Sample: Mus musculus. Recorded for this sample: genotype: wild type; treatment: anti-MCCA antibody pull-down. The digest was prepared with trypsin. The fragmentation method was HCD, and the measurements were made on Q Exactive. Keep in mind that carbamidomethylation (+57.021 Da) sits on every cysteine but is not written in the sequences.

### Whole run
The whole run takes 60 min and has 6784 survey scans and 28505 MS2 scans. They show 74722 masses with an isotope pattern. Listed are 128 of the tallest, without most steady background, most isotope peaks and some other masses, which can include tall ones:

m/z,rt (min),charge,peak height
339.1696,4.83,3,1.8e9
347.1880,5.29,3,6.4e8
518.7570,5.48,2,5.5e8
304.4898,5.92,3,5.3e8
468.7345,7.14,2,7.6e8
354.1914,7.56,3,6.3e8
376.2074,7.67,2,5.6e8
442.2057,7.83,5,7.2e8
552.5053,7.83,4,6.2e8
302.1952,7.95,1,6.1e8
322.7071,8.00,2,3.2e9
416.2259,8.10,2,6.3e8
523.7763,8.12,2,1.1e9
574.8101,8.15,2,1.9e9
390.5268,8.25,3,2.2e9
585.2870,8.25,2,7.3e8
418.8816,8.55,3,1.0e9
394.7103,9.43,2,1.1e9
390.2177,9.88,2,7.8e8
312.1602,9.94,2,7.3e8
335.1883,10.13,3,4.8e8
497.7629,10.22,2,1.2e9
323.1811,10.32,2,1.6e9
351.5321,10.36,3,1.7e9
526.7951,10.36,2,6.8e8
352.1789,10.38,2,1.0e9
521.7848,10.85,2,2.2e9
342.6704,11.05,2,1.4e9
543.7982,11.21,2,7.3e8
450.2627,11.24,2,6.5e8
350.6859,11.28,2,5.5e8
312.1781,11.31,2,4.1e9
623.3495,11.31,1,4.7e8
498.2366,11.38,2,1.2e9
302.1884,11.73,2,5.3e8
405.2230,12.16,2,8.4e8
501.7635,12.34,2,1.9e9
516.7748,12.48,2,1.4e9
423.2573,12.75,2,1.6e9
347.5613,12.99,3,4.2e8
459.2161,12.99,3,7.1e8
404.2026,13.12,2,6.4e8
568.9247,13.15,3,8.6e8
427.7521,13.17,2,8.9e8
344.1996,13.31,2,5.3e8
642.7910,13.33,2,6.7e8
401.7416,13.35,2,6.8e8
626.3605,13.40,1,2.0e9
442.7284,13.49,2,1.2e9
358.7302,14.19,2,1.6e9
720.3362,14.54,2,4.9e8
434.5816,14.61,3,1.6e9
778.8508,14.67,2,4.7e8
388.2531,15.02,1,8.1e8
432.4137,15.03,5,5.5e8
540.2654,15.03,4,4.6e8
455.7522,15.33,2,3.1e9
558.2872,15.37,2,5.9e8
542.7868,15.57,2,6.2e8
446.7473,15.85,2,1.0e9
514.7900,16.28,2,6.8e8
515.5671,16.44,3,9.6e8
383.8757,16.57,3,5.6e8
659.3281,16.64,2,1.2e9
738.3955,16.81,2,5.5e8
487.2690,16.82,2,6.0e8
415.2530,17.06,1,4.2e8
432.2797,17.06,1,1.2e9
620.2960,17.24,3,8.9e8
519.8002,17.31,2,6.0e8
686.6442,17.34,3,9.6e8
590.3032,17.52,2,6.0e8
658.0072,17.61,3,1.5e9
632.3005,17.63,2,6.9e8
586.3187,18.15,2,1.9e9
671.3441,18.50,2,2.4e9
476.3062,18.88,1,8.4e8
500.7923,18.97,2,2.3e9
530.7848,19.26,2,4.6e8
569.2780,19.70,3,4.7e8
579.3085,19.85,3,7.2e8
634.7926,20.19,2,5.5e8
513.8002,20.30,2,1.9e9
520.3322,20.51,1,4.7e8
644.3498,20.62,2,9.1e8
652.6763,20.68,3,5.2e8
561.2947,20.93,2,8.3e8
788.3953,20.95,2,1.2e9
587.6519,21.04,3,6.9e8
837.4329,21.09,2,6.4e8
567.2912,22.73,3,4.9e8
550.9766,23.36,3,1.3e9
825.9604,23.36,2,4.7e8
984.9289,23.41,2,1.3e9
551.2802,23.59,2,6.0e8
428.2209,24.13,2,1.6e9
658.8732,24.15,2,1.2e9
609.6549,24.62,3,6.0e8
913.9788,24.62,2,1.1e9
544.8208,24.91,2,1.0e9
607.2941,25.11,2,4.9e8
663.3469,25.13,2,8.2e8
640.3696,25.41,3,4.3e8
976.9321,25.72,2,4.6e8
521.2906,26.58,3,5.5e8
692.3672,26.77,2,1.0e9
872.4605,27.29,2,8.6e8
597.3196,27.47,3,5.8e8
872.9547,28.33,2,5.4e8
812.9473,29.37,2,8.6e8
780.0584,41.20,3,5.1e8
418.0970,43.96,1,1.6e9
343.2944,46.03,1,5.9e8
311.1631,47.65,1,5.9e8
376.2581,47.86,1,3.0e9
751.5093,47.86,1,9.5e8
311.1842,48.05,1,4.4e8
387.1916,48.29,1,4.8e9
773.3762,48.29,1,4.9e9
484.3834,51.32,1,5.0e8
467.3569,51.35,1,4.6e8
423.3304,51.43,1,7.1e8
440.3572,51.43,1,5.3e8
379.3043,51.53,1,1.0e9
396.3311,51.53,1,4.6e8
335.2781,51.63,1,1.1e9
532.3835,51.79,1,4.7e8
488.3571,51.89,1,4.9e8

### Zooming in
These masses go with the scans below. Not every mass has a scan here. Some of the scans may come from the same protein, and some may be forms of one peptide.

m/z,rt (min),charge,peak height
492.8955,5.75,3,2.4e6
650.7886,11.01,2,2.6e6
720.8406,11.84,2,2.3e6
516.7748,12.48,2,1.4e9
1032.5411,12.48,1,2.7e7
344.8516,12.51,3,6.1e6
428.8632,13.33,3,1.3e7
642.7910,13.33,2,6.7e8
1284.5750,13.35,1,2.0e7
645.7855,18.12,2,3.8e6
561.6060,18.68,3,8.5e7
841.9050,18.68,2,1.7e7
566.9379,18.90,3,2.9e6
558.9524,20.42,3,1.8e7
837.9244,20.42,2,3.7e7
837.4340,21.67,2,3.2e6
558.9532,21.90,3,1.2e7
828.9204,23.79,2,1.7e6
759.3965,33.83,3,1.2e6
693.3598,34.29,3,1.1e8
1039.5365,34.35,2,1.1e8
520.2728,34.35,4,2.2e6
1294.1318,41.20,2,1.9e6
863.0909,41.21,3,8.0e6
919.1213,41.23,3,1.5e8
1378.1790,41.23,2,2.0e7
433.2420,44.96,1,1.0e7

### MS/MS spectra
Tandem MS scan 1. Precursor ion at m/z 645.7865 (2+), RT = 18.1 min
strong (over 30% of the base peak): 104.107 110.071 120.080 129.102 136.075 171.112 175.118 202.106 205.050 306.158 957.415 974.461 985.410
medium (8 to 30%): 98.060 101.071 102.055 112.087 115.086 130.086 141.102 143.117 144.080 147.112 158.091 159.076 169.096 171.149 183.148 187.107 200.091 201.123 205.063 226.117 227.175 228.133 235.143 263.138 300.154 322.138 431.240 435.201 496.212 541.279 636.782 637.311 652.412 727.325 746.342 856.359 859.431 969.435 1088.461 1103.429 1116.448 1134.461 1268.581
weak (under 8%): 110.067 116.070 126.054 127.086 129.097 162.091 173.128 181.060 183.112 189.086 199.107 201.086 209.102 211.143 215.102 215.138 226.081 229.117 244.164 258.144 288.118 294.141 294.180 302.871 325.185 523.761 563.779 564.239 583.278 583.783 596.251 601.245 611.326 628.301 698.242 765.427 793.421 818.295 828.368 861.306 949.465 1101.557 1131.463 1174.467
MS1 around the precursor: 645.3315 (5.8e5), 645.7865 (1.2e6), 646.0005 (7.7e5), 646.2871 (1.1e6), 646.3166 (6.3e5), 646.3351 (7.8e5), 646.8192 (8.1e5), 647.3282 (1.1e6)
Labelled peaks: 175.118 [y1]; 306.158 [y2]; 435.201 [y3]; 564.239 [y4]; 969.435 [y7]; 596.251 [y9^2]; 171.112 [b2]; 322.138 [b3]; 727.325 [b6]; 856.359 [b7]; 985.410 [b8]; 1116.448 [b9]; 158.091 [y1-NH3]; 1103.429 [y8-NH3]; 1174.467 [y9-NH3]; 143.117 [a2]; 294.141 [a3]; 828.368 [a7]; 957.415 [a8]; 1088.461 [a9]; 636.782 [prec-H2O^2]; 102.055 [immonium E]; 112.087 [immonium R-NH3]; 136.075 [immonium Y]
Call: VAELYEEEMR and a sodium ion in place of a proton (+21.982 Da), position not fixed by the fragments, probability 90%

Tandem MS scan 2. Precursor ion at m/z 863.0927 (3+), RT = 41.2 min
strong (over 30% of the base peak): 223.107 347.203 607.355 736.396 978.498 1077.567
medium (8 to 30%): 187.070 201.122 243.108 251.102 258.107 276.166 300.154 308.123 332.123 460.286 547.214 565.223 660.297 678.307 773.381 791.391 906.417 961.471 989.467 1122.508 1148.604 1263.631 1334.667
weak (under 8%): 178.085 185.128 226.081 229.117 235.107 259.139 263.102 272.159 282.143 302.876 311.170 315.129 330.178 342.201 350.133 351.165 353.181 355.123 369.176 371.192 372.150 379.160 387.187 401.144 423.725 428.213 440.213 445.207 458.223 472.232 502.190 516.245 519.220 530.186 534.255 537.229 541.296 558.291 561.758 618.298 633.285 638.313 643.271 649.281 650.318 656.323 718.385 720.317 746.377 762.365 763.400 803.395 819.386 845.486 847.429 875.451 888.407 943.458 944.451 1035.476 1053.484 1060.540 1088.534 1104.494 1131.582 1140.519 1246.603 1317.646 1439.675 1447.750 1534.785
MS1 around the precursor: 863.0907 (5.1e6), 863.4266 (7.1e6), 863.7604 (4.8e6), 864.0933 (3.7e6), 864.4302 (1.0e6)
Labelled peaks: 276.166 [y2]; 347.203 [y3]; 460.286 [y4]; 607.355 [y5]; 736.396 [y6]; 978.498 [y8]; 1077.567 [y9]; 1148.604 [y10]; 1263.631 [y11]; 1334.667 [y12]; 1447.750 [y13]; 1534.785 [y14]; 251.102 [b2]; 308.123 [b3]; 379.160 [b4]; 565.223 [b6]; 678.307 [b7]; 791.391 [b8]; 906.417 [b9]; 1053.484 [b10]; 1140.519 [b11]; 1439.675 [b14]; 259.139 [y2-NH3]; 330.178 [y3-NH3]; 718.385 [y6-H2O]; 847.429 [y7-NH3]; 423.725 [y7-H2O^2]; 961.471 [y8-NH3]; 1060.540 [y9-NH3]; 1131.582 [y10-NH3]; 1246.603 [y11-NH3]; 1317.646 [y12-NH3]; 547.214 [b6-H2O]; 660.297 [b7-H2O]; 773.381 [b8-H2O]; 888.407 [b9-H2O]; 1035.476 [b10-H2O]; 1122.508 [b11-H2O]; 223.107 [a2]; 351.165 [a4]; 537.229 [a6]; 763.400 [a8]; 185.128 [int. LA]; 187.070 [int. GE]; 201.122 [int. SL]; 229.117 [int. LD]; 235.107 [int. FS]; 243.108 [int. NQ]; 258.107 [int. QE]; 263.102 [int. DF]; 272.159 [int. SLA]; 282.143 [int. GEL-H2O]; 300.154 [int. GEL]; 315.129 [int. GAGE]; 332.123 [int. DFS-H2O]; 342.201 [int. LLD]; 350.133 [int. DFS]; 371.192 [int. AGEL]; 372.150 [int. NQE]; 387.187 [int. SLAD]; 519.220 [int. NQEF]
Call: SYGAGELLDFSLADAVNQEFLATR, probability 99%

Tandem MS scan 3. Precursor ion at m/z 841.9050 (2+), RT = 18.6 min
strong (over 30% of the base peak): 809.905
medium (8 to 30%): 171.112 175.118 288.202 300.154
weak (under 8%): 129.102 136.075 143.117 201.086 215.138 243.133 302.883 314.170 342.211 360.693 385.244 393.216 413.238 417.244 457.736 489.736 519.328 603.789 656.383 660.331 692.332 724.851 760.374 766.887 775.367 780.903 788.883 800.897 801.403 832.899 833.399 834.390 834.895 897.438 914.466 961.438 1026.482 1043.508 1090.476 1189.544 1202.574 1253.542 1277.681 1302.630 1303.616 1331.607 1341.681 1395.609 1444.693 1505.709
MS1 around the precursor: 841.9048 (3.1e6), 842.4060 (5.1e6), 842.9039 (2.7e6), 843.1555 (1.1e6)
Labelled peaks: 175.118 [y1]; 288.202 [y2]; 417.244 [y3]; 489.736 [y7^2]; 692.332 [y10^2]; 171.112 [b2]; 300.154 [b3]; 413.238 [b4]; 834.390 [b7]; 1395.609 [b11]; 656.383 [y5-CH4SO]; 914.466 [y7-CH4SO]; 961.438 [y7-NH3]; 457.736 [y7-CH4SO^2]; 1043.508 [y8-CH4SO]; 1090.476 [y8-NH3]; 1253.542 [y9-NH3]; 660.331 [y10-CH4SO^2]; 1331.607 [b11-CH4SO]; 1444.693 [b12-CH4SO]; 143.117 [a2]; 385.244 [a4]; 809.905 [prec-CH4SO^2]; 832.899 [prec-H2O^2]; 314.170 [int. AEL]; 136.075 [immonium Y]; 833.399 [prec-H2O^2 M+1]
Call: VAELYEEEM(+15.99)RELR, probability 99%

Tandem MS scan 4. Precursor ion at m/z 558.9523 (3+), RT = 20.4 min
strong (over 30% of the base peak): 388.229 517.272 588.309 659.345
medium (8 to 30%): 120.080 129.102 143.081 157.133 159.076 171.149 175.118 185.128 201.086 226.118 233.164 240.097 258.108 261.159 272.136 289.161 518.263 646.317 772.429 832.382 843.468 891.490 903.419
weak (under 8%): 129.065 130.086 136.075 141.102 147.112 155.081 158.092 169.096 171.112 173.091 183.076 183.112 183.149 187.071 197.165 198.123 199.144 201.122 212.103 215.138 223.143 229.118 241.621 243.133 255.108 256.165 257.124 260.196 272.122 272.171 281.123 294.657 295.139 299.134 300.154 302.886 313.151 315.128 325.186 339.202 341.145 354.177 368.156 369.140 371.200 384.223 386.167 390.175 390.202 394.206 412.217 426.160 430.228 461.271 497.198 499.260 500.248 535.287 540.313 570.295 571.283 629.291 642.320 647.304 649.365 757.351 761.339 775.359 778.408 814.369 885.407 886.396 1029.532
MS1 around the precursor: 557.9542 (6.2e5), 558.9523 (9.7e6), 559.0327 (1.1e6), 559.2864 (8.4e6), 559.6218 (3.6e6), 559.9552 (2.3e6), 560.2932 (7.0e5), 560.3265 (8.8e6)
Labelled peaks: 175.118 [y1]; 289.161 [y2]; 388.229 [y3]; 517.272 [y4]; 588.309 [y5]; 294.657 [y5^2]; 659.345 [y6]; 772.429 [y7]; 843.468 [y8]; 1029.532 [y10]; 261.159 [b2]; 390.202 [b3]; 518.263 [b4]; 646.317 [b5]; 761.339 [b6]; 832.382 [b7]; 903.419 [b8]; 158.092 [y1-NH3]; 272.136 [y2-NH3]; 371.200 [y3-NH3]; 499.260 [y4-H2O]; 570.295 [y5-H2O]; 571.283 [y5-NH3]; 642.320 [y6-NH3]; 500.248 [b4-H2O]; 629.291 [b5-NH3]; 814.369 [b7-H2O]; 885.407 [b8-H2O]; 886.396 [b8-NH3]; 233.164 [a2]; 143.081 [int. AA]; 157.133 [int. AL-CO]; 159.076 [int. N(+0.98)A-CO]; 173.091 [int. AE-CO]; 183.076 [int. AE-H2O]; 185.128 [int. AL]; 187.071 [int. N(+0.98)A]; 201.086 [int. AE]; 201.122 [int. EV-CO]; 215.138 [int. LE-CO]; 229.118 [int. EV]; 240.097 [int. EQ-H2O]; 243.133 [int. LE]; 256.165 [int. AAL]; 257.124 [int. QQ]; 258.108 [int. EQ]; 272.122 [int. AAE]; 300.154 [int. AEV]; 315.128 [int. QN(+0.98)A]; 368.156 [int. EQQ-H2O]; 386.167 [int. EQQ]; 120.080 [immonium F]
Call: FLEQQN(+0.98)AALAAEVNR, probability 90%; or FLEQQ(+0.98)NAALAAEVNR, probability 5%
Same sequence; the site is what is uncertain.

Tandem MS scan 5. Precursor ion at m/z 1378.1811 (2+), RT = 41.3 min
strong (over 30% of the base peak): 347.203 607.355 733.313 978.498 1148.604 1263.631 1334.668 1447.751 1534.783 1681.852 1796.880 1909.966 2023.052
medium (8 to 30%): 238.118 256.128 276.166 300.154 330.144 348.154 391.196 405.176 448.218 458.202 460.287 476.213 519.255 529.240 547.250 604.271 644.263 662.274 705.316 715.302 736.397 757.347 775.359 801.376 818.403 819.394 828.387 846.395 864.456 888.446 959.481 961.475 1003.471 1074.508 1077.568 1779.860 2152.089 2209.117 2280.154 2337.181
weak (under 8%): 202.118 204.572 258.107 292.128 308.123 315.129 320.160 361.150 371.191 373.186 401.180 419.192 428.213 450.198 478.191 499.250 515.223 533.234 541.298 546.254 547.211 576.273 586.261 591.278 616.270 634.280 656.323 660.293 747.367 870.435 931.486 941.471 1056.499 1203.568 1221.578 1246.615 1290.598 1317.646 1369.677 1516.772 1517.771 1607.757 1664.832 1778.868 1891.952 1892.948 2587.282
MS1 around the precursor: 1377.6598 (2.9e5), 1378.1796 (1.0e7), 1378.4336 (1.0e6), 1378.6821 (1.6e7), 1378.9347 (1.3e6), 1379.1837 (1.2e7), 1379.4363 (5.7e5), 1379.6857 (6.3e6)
Against scan 2, the neutral mass is about 168.09 Da heavier. The two peak together, so the shorter may have broken off the longer in the ion source. Shared peaks include scan 2's y6, y8, y9, y10, y11, y12, y13 and y14. Moved by the same mass: that scan's b2 to 419.192 (b4 here), b3 to 476.213 (b5 here), b4 to 547.250 (b6 here), b6 to 733.313 (b8 here), b7 to 846.395 (b9 here).
Labelled peaks: 276.166 [y2]; 347.203 [y3]; 460.287 [y4]; 607.355 [y5]; 736.397 [y6]; 864.456 [y7]; 978.498 [y8]; 1077.568 [y9]; 1148.604 [y10]; 1263.631 [y11]; 1334.668 [y12]; 1447.751 [y13]; 1534.783 [y14]; 1681.852 [y15]; 1796.880 [y16]; 1909.966 [y17]; 2023.052 [y18]; 2152.089 [y19]; 2209.117 [y20]; 2280.154 [y21]; 2337.181 [y22]; 2587.282 [y24]; 256.128 [b3]; 419.192 [b4]; 476.213 [b5]; 547.250 [b6]; 604.271 [b7]; 733.313 [b8]; 846.395 [b9]; 959.481 [b10]; 1074.508 [b11]; 1221.578 [b12]; 1607.757 [b16]; 961.475 [y8-NH3]; 1246.615 [y11-NH3]; 1317.646 [y12-NH3]; 1516.772 [y14-H2O]; 1664.832 [y15-NH3]; 1778.868 [y16-H2O]; 1779.860 [y16-NH3]; 1891.952 [y17-H2O]; 1892.948 [y17-NH3]; 238.118 [b3-H2O]; 401.180 [b4-H2O]; 458.202 [b5-H2O]; 529.240 [b6-H2O]; 586.261 [b7-H2O]; 715.302 [b8-H2O]; 828.387 [b9-H2O]; 941.471 [b10-H2O]; 1056.499 [b11-H2O]; 1203.568 [b12-H2O]; 1290.598 [b13-H2O]; 391.196 [a4]; 448.218 [a5]; 519.255 [a6]; 576.273 [a7]; 705.316 [a8]; 818.403 [a9]; 931.486 [a10]; 1369.677 [prec-NH3^2]; 258.107 [int. QE]; 292.128 [int. YGA]; 300.154 [int. GEL]; 308.123 [int. SYG]; 315.129 [int. GAGE]; 330.144 [int. PSY-H2O]; 348.154 [int. PSY]; 371.191 [int. AGEL]; 405.176 [int. QEF]; 533.234 [int. PSYGAG]; 1517.771 [y14-H2O M+1]
Call: APSYGAGELLDFSLADAVNQEFLATR, probability 99%

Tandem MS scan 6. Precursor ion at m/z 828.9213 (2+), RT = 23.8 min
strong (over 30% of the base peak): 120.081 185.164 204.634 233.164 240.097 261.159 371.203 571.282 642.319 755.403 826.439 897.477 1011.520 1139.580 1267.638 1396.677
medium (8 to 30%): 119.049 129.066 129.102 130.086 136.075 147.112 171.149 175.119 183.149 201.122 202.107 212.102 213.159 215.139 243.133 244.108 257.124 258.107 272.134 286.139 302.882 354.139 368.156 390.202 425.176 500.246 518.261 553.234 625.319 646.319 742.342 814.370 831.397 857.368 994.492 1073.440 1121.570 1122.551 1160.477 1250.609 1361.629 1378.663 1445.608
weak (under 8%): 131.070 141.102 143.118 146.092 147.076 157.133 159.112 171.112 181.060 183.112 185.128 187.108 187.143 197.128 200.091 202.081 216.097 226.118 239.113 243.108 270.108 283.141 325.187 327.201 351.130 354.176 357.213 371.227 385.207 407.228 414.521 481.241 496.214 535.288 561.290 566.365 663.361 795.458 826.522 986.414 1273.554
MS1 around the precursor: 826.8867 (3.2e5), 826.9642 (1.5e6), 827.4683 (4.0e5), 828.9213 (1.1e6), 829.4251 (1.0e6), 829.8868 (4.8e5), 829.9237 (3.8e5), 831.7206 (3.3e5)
Compared with scan 4, this peptide measures about 18.01 Da lighter. Shared peaks include scan 4's b2, b3, b4, b5 and y1. Moved by the same mass: scan 4's y10 to 1011.520.
Labelled peaks: 175.119 [y1]; 272.134 [y2]; 371.203 [y3]; 500.246 [y4]; 571.282 [y5]; 642.319 [y6]; 755.403 [y7]; 826.439 [y8]; 897.477 [y9]; 1011.520 [y10]; 1139.580 [y11]; 1267.638 [y12]; 1396.677 [y13]; 261.159 [b2]; 390.202 [b3]; 518.261 [b4]; 646.319 [b5]; 831.397 [b7]; 354.176 [y3-NH3]; 994.492 [y10-NH3]; 1121.570 [y11-H2O]; 1122.551 [y11-NH3]; 561.290 [y11-H2O^2]; 1250.609 [y12-NH3]; 625.319 [y12-H2O^2]; 1378.663 [y13-H2O]; 814.370 [b7-NH3]; 233.164 [a2]; 157.133 [int. AL-CO]; 185.128 [int. AL]; 215.139 [int. LE-CO]; 240.097 [int. EQ-H2O]; 243.108 [int. QN]; 243.133 [int. LE]; 257.124 [int. QQ]; 258.107 [int. EQ]; 327.201 [int. AALA]; 385.207 [int. LAAE]; 120.081 [immonium F]
Call: FLEQQNAALAAEVN(-17.03)R, probability 75%; or anything else, probability 25%

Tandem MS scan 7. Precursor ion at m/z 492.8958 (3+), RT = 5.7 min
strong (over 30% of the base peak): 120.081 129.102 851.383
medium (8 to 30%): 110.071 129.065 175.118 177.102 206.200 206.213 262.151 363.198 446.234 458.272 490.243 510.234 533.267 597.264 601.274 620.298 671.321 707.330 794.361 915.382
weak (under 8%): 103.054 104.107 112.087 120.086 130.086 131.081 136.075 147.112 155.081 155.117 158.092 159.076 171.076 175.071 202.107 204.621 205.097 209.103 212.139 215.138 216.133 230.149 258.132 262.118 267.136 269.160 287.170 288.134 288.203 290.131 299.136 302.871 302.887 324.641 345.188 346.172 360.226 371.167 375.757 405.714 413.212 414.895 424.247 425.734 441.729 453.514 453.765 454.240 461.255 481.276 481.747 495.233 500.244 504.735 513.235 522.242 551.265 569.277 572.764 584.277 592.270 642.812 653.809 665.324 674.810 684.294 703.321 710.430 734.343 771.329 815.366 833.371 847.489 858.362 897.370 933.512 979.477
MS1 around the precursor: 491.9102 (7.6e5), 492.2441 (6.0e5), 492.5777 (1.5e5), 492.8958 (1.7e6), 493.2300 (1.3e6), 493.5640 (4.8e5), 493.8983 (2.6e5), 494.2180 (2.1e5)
Labelled peaks: 175.118 [y1]; 262.151 [y2]; 363.198 [y3]; 510.234 [y4]; 597.264 [y5]; 299.136 [y5^2]; 684.294 [y6]; 771.329 [y7]; 858.362 [y8]; 915.382 [y9]; 522.242 [y10^2]; 572.764 [y11^2]; 601.274 [y12^2]; 674.810 [y13^2]; 703.321 [y14^2]; 129.065 [b2]; 158.092 [y1-NH3]; 345.188 [y3-H2O]; 346.172 [y3-NH3]; 446.234 [y4-CH4SO]; 533.267 [y5-CH4SO]; 267.136 [y5-CH4SO^2]; 290.131 [y5-H2O^2]; 620.298 [y6-CH4SO]; 707.330 [y7-CH4SO]; 794.361 [y8-CH4SO]; 851.383 [y9-CH4SO]; 897.370 [y9-H2O]; 979.477 [y10-CH4SO]; 490.243 [y10-CH4SO^2]; 513.235 [y10-H2O^2]; 569.277 [y12-CH4SO^2]; 592.270 [y12-H2O^2]; 642.812 [y13-CH4SO^2]; 671.321 [y14-CH4SO^2]; 262.118 [int. GFG]; 269.160 [int. GTK-H2O]; 287.170 [int. GTK]; 112.087 [immonium R-NH3]; 120.081 [immonium F]
Call: AGFGTKGSSSSM(+15.99)TSR, probability 99%

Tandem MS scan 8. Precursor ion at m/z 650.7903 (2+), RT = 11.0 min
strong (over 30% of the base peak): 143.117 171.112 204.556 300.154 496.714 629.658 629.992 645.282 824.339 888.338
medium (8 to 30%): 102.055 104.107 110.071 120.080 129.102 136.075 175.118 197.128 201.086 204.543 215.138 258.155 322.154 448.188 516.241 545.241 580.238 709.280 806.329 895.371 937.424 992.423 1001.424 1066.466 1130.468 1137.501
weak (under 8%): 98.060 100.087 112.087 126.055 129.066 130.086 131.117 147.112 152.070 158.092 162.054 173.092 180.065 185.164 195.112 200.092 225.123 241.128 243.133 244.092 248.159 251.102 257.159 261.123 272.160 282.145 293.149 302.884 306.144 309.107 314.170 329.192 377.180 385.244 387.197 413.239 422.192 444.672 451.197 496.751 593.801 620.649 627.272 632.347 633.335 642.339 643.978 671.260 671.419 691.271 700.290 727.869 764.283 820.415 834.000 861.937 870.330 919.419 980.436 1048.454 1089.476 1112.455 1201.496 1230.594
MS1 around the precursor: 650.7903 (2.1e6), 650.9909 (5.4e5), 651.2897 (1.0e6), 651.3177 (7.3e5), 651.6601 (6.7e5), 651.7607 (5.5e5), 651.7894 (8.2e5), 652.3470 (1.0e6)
Compared with scan 3, the neutral mass is about 382.23 Da lighter. The peaks in common include that scan's b2, b3, b4 and y1.
Labelled peaks: 175.118 [y1]; 888.338 [y6]; 444.672 [y6^2]; 1001.424 [y7]; 1130.468 [y8]; 1201.496 [y9]; 171.112 [b2]; 300.154 [b3]; 413.239 [b4]; 158.092 [y1-NH3]; 870.330 [y6-H2O]; 1112.455 [y8-H2O]; 282.145 [b3-H2O]; 143.117 [a2]; 272.160 [a3]; 385.244 [a4]; 314.170 [int. AEL]; 102.055 [immonium E]; 112.087 [immonium R-NH3]; 136.075 [immonium Y]
Call: VAELYEEEM(+31.99)R, probability 85%; or anything else, probability 15%

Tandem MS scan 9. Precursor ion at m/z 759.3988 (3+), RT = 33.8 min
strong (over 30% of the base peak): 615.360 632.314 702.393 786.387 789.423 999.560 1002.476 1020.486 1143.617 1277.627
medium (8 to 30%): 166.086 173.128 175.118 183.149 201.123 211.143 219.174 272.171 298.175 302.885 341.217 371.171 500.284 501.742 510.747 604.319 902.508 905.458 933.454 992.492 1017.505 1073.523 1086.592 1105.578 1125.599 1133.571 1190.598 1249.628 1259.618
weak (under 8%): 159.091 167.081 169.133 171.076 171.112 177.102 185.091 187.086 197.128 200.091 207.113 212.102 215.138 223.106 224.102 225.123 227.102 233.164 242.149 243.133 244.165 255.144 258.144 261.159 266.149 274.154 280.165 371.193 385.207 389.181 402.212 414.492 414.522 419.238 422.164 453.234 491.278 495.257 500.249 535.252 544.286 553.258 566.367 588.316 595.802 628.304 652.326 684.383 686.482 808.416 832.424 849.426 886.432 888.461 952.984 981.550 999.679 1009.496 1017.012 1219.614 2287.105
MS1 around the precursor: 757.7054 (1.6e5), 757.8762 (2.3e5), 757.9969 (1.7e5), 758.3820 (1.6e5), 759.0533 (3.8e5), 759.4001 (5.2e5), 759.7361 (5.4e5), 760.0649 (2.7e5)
Labelled peaks: 175.118 [y1]; 272.171 [y2]; 419.238 [y3]; 615.360 [y5]; 702.393 [y6]; 789.423 [y7]; 902.508 [y8]; 999.560 [y9]; 500.284 [y9^2]; 1086.592 [y10]; 1143.617 [y11]; 632.314 [b6]; 786.387 [b8]; 933.454 [b9]; 1020.486 [b10]; 510.747 [b10^2]; 1133.571 [b11]; 1190.598 [b12]; 595.802 [b12^2]; 1277.627 [b13]; 255.144 [y2-NH3]; 402.212 [y3-NH3]; 684.383 [y6-H2O]; 981.550 [y9-H2O]; 491.278 [y9-H2O^2]; 1125.599 [y11-H2O]; 1002.476 [b10-H2O]; 501.742 [b10-H2O^2]; 1259.618 [b13-H2O]; 604.319 [a6]; 905.458 [a9]; 992.492 [a10]; 1105.578 [a11]; 1249.628 [a13]; 167.081 [int. SP-H2O]; 169.133 [int. PV-CO]; 171.112 [int. LG]; 173.128 [int. SL-CO]; 183.149 [int. PL-CO]; 185.091 [int. SP]; 197.128 [int. PV]; 201.123 [int. SL]; 211.143 [int. PL]; 258.144 [int. SLG]; 280.165 [int. SPL-H2O]; 298.175 [int. SPL]; 371.193 [int. SSPV]; 385.207 [int. SPLS]; 389.181 [int. PGFS]
Call: (+42.01)-RTFGGAPGFSLGSPLSSPVFPR, probability 35%; or anything else, probability 65%

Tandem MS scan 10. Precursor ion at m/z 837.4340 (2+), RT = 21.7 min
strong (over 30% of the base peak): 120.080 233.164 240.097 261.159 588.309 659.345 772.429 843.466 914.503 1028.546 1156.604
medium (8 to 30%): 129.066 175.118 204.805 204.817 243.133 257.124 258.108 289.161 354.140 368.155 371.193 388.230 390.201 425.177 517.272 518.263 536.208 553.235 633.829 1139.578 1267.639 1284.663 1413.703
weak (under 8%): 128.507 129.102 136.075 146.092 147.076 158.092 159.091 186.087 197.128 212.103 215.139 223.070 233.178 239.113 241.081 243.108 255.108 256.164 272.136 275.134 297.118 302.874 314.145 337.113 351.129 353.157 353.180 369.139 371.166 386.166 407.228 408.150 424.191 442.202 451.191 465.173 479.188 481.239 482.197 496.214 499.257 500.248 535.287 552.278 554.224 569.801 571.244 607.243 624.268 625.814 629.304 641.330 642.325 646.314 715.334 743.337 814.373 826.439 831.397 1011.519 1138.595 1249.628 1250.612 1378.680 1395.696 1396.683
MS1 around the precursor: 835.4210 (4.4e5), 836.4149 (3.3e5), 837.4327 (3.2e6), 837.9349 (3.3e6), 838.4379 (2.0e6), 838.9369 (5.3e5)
Against scan 4, this peptide measures about 0.98 Da lighter. The peaks in common include scan 4's y1, y2, y3, y4, y5, y6, y7 and y8. Shifted by that mass: that scan's b7 to 831.397, y10 to 1028.546.
Labelled peaks: 175.118 [y1]; 289.161 [y2]; 388.230 [y3]; 517.272 [y4]; 588.309 [y5]; 659.345 [y6]; 772.429 [y7]; 843.466 [y8]; 914.503 [y9]; 1028.546 [y10]; 1156.604 [y11]; 1284.663 [y12]; 1413.703 [y13]; 261.159 [b2]; 390.201 [b3]; 518.263 [b4]; 646.314 [b5]; 831.397 [b7]; 158.092 [y1-NH3]; 272.136 [y2-NH3]; 499.257 [y4-H2O]; 641.330 [y6-H2O]; 642.325 [y6-NH3]; 826.439 [y8-NH3]; 1011.519 [y10-NH3]; 1138.595 [y11-H2O]; 569.801 [y11-H2O^2]; 1267.639 [y12-NH3]; 633.829 [y12-H2O^2]; 1395.696 [y13-H2O]; 1396.683 [y13-NH3]; 500.248 [b4-H2O]; 743.337 [b6-NH3]; 814.373 [b7-NH3]; 1139.578 [b11-H2O]; 233.164 [a2]; 186.087 [int. NA]; 215.139 [int. LE-CO]; 240.097 [int. EQ-H2O]; 243.108 [int. QN]; 243.133 [int. LE]; 256.164 [int. AAL]; 257.124 [int. QQ]; 258.108 [int. EQ]; 314.145 [int. QNA]; 353.180 [int. LEQ-H2O]; 368.155 [int. EQQ-H2O]; 371.166 [int. QQN]; 371.193 [int. LEQ]; 386.166 [int. EQQ]; 442.202 [int. QQNA]; 120.080 [immonium F]
Call: FLEQQNAALAAEVNR, probability 99%

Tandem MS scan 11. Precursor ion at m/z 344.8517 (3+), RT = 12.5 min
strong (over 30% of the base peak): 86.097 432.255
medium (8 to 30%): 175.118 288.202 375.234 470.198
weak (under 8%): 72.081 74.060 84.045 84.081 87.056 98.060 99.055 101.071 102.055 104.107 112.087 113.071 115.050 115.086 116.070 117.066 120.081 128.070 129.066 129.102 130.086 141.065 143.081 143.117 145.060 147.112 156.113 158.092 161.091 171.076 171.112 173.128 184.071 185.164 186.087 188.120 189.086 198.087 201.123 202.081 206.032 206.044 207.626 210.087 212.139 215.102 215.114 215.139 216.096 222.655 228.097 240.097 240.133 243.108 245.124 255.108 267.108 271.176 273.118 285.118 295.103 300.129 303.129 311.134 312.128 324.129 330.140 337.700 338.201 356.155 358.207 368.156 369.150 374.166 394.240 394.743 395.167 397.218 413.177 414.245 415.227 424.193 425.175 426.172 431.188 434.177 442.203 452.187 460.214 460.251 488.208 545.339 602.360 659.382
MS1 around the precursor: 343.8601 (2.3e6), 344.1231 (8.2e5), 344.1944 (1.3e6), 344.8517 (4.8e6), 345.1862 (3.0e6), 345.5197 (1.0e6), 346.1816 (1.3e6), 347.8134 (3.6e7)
Labelled peaks: 175.118 [y1]; 288.202 [y2]; 375.234 [y3]; 188.120 [y3^2]; 432.255 [y4]; 545.339 [y5]; 602.360 [y6]; 659.382 [y7]; 189.086 [b2]; 303.129 [b4]; 374.166 [b5]; 431.188 [b6]; 488.208 [b7]; 158.092 [y1-NH3]; 271.176 [y2-NH3]; 358.207 [y3-NH3]; 414.245 [y4-H2O]; 415.227 [y4-NH3]; 207.626 [y4-H2O^2]; 171.076 [b2-H2O]; 228.097 [b3-H2O]; 285.118 [b4-H2O]; 356.155 [b5-H2O]; 413.177 [b6-H2O]; 470.198 [b7-H2O]; 74.060 [a1]; 161.091 [a2]; 460.214 [a7]; 87.056 [int. GG-CO]; 101.071 [int. GA-CO]; 115.050 [int. GG]; 117.066 [int. SG-CO]; 129.066 [int. GA]; 143.117 [int. GL-CO]; 145.060 [int. SG]; 171.112 [int. GL]; 173.128 [int. SL-CO]; 184.071 [int. SGG-H2O]; 186.087 [int. GGA]; 201.123 [int. SL]; 202.081 [int. SGG]; 243.108 [int. GGAG]; 273.118 [int. SGGA]; 86.097 [immonium L/I]; 112.087 [immonium R-NH3]
Call: TSGGAGGLGSLR, probability 99%

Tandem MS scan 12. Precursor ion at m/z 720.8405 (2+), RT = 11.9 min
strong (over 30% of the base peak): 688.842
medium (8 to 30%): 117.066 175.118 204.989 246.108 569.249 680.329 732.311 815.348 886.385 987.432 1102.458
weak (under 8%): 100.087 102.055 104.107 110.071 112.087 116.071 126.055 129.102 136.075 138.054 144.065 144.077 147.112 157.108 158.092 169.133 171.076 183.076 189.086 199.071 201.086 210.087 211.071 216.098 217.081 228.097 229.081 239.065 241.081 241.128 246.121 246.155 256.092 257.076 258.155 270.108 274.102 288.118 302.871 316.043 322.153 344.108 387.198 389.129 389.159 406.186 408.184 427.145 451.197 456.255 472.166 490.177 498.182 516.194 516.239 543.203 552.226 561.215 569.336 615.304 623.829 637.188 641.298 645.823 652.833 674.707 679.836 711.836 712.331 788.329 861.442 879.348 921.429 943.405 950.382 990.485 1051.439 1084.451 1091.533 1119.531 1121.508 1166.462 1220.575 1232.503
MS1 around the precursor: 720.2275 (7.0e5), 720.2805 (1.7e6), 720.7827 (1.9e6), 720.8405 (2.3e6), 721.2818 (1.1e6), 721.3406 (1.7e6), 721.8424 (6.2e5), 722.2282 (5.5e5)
Labelled peaks: 175.118 [y1]; 322.153 [y2]; 451.197 [y3]; 456.255 [b4]; 569.336 [b5]; 861.442 [b7]; 990.485 [b8]; 1119.531 [b9]; 157.108 [y1-H2O]; 158.092 [y1-NH3]; 258.155 [y2-CH4SO]; 387.198 [y3-CH4SO]; 516.239 [y4-CH4SO]; 921.429 [y7-CH4SO]; 1121.508 [y9-CH4SO]; 1220.575 [y10-CH4SO]; 1091.533 [a9]; 688.842 [prec-CH4SO^2]; 711.836 [prec-H2O^2]; 712.331 [prec-NH3^2]; 102.055 [immonium E]; 112.087 [immonium R-NH3]; 136.075 [immonium Y]
Call: RVAELYEEEM(+15.99)R, probability 70%; or anything else, probability 30%

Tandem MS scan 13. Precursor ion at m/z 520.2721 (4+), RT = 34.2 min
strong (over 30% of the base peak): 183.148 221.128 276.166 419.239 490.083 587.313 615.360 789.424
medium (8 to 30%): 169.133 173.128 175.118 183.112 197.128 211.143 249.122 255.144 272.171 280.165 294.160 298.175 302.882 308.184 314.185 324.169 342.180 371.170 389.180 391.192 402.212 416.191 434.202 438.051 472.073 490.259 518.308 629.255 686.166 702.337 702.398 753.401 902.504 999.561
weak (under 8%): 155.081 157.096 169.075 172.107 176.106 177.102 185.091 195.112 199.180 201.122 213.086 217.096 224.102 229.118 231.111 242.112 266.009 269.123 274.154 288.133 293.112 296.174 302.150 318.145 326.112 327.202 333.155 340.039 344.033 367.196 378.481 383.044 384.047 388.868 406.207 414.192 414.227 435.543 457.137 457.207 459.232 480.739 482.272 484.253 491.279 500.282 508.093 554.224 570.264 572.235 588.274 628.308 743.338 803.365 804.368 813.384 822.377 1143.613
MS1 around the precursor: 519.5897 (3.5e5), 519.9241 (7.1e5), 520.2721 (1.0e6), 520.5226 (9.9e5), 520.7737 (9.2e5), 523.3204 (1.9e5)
Labelled peaks: 175.118 [y1]; 272.171 [y2]; 419.239 [y3]; 518.308 [y4]; 615.360 [y5]; 308.184 [y5^2]; 702.398 [y6]; 789.424 [y7]; 902.504 [y8]; 999.561 [y9]; 500.282 [y9^2]; 1143.613 [y11]; 249.122 [b2]; 434.202 [b5]; 588.274 [b7]; 822.377 [b9]; 255.144 [y2-NH3]; 402.212 [y3-NH3]; 491.279 [y9-H2O^2]; 231.111 [b2-H2O]; 288.133 [b3-H2O]; 416.191 [b5-H2O]; 570.264 [b7-H2O]; 804.368 [b9-H2O]; 221.128 [a2]; 406.207 [a5]; 224.102 [int. GSP-H2O]; 242.112 [int. GSP]; 280.165 [int. SPL-H2O]; 298.175 [int. SPL]; 302.150 [int. PGF]; 333.155 [int. FGGA]; 389.180 [int. PGFS]
Call: TFGGAPGFSLGSPLSSPVFPR, probability 99%

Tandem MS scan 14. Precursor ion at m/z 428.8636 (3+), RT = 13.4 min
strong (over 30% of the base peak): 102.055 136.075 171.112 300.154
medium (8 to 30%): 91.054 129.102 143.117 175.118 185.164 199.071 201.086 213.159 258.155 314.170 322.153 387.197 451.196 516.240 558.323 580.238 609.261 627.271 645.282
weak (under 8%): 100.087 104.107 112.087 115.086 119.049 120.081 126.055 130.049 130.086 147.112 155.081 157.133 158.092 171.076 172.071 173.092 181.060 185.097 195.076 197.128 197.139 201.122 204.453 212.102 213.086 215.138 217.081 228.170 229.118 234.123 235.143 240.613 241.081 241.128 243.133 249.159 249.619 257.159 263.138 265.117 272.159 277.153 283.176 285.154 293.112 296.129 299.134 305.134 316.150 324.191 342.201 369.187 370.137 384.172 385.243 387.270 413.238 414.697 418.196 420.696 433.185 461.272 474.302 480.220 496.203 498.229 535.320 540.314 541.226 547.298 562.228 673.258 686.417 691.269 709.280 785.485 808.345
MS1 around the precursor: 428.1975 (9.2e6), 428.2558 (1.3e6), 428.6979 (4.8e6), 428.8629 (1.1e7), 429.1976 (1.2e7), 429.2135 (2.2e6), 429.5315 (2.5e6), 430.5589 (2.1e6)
Compared with scan 3, this peptide measures about 398.23 Da lighter. Recurring here: scan 3's b2, b3, b4 and y1.
Labelled peaks: 175.118 [y1]; 322.153 [y2]; 451.196 [y3]; 580.238 [y4]; 709.280 [y5]; 171.112 [b2]; 300.154 [b3]; 413.238 [b4]; 158.092 [y1-NH3]; 258.155 [y2-CH4SO]; 387.197 [y3-CH4SO]; 433.185 [y3-H2O]; 516.240 [y4-CH4SO]; 562.228 [y4-H2O]; 645.282 [y5-CH4SO]; 691.269 [y5-H2O]; 808.345 [y6-CH4SO]; 143.117 [a2]; 272.159 [a3]; 385.243 [a4]; 314.170 [int. AEL]; 102.055 [immonium E]; 112.087 [immonium R-NH3]; 136.075 [immonium Y]
Call: VAELYEEEM(+15.99)R, probability 99%

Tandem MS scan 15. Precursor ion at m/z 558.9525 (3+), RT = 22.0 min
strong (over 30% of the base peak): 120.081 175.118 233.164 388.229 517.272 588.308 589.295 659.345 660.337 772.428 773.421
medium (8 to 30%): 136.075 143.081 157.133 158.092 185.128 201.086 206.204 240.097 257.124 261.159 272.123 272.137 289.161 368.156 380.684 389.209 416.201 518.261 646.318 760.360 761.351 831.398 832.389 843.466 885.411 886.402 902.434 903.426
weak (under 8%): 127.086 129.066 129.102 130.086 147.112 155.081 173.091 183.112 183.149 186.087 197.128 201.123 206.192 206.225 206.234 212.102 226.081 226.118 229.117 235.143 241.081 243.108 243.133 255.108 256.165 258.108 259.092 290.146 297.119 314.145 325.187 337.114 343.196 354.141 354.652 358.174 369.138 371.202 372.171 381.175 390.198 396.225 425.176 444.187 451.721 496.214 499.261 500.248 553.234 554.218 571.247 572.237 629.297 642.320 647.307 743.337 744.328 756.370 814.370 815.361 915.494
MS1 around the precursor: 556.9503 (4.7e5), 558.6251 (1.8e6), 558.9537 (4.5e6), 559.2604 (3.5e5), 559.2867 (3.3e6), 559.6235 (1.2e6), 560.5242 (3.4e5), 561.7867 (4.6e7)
Labelled peaks: 175.118 [y1]; 289.161 [y2]; 388.229 [y3]; 517.272 [y4]; 588.308 [y5]; 659.345 [y6]; 772.428 [y7]; 843.466 [y8]; 261.159 [b2]; 390.198 [b3]; 518.261 [b4]; 646.318 [b5]; 760.360 [b6]; 831.398 [b7]; 902.434 [b8]; 158.092 [y1-NH3]; 272.137 [y2-NH3]; 371.202 [y3-NH3]; 499.261 [y4-H2O]; 642.320 [y6-NH3]; 500.248 [b4-H2O]; 629.297 [b5-NH3]; 743.337 [b6-NH3]; 814.370 [b7-NH3]; 885.411 [b8-NH3]; 233.164 [a2]; 143.081 [int. AA]; 157.133 [int. AL-CO]; 173.091 [int. AE-CO]; 185.128 [int. AL]; 186.087 [int. NA]; 201.086 [int. AE]; 201.123 [int. EV-CO]; 229.117 [int. EV]; 240.097 [int. EQ-H2O]; 243.108 [int. QN]; 243.133 [int. LE]; 256.165 [int. AAL]; 257.124 [int. QQ]; 258.108 [int. EQ]; 272.123 [int. AAE]; 314.145 [int. QNA]; 120.081 [immonium F]
Call: FLEQQNAALAAEVNR with an M+1 precursor, probability 60%; or FLEQQN(+0.98)AALAAEVNR, probability 20%; or FLEQQ(+0.98)NAALAAEVNR, probability 5%; or anything else, probability 15%

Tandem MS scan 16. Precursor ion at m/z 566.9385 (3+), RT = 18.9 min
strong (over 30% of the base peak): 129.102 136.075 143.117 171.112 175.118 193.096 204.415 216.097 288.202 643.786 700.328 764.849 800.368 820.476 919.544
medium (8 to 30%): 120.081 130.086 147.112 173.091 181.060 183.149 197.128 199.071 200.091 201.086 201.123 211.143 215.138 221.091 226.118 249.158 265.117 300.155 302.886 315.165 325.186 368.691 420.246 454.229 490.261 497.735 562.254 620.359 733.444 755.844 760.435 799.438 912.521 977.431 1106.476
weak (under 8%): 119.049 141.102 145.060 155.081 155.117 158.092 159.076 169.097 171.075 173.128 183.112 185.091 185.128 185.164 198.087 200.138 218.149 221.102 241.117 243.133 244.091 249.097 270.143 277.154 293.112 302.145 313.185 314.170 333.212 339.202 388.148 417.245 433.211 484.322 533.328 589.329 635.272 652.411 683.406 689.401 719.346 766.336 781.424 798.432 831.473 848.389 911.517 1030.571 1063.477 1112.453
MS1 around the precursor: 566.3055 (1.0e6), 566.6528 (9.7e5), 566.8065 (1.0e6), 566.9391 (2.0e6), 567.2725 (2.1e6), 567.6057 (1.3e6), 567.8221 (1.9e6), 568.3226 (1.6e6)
Against scan 8, the neutral mass is about 398.23 Da heavier. The peaks in common include scan 8's b2, b3 and y1. Shifted by that mass, divided by the ion's charge: scan 8's y6^2 to 643.786 (y9^2 here).
Labelled peaks: 175.118 [y1]; 288.202 [y2]; 417.245 [y3]; 368.691 [y5^2]; 433.211 [y6^2]; 497.735 [y7^2]; 562.254 [y8^2]; 643.786 [y9^2]; 700.328 [y10^2]; 764.849 [y11^2]; 800.368 [y12^2]; 171.112 [b2]; 300.155 [b3]; 158.092 [y1-NH3]; 719.346 [y5-NH3]; 848.389 [y6-NH3]; 977.431 [y7-NH3]; 1106.476 [y8-NH3]; 635.272 [y9-NH3^2]; 755.844 [y11-H2O^2]; 143.117 [a2]; 314.170 [int. AEL]; 136.075 [immonium Y]
Call: VAELYEEEM(+31.99)RELR, probability 85%; or anything else, probability 15%

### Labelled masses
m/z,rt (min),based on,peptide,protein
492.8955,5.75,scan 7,AGFGTKGSSSSM(+15.99)TSR,Des
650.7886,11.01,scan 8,VAELYEEEM(+31.99)R,Des
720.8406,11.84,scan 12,RVAELYEEEM(+15.99)R (uncertain),"Des, if the peptide is right"
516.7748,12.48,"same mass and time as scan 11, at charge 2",TSGGAGGLGSLR,Des
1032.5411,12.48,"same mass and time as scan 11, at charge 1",TSGGAGGLGSLR,Des
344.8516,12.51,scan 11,TSGGAGGLGSLR,Des
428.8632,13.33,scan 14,VAELYEEEM(+15.99)R,Des
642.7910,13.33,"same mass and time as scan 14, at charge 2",VAELYEEEM(+15.99)R,Des
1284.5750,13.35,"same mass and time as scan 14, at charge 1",VAELYEEEM(+15.99)R,Des
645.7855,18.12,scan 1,VAELYEEEMR with a sodium ion in place of a proton (+21.982 Da) (unlocalised),Des
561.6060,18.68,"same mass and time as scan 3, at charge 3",VAELYEEEM(+15.99)RELR,Des
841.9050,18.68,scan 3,VAELYEEEM(+15.99)RELR,Des
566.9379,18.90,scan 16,VAELYEEEM(+31.99)RELR,Des
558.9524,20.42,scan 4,FLEQQN(+0.98)AALAAEVNR (site uncertain),Des
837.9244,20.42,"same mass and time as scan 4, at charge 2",FLEQQN(+0.98)AALAAEVNR (site uncertain),Des
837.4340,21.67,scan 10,FLEQQNAALAAEVNR,Des
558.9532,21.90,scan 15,FLEQQNAALAAEVNR with an M+1 precursor (modification uncertain),Des
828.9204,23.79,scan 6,FLEQQNAALAAEVN(-17.03)R (uncertain),"Des, if the peptide is right"
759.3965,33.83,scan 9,(+42.01)-RTFGGAPGFSLGSPLSSPVFPR (only a guess),"Des, if the peptide is right"
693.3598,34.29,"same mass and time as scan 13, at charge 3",TFGGAPGFSLGSPLSSPVFPR,Des
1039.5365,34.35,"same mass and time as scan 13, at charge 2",TFGGAPGFSLGSPLSSPVFPR,Des
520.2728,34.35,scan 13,TFGGAPGFSLGSPLSSPVFPR,Des
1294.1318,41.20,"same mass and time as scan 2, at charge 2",SYGAGELLDFSLADAVNQEFLATR,Des
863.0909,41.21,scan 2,SYGAGELLDFSLADAVNQEFLATR,Des
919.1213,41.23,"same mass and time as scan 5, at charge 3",APSYGAGELLDFSLADAVNQEFLATR,Des
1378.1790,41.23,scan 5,APSYGAGELLDFSLADAVNQEFLATR,Des
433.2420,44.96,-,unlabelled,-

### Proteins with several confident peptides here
- Scans 1, 2, 3, 4, 5, 7, 8, 10, 11, 13, 14, 15 and 16: 8 peptides of Desmin (Des, P31001). These scans cover residues 17-52, 59-70, 79-104, 127-141 and 150-162 of its 469 residues. Scans 6, 9 and 12 may belong here too.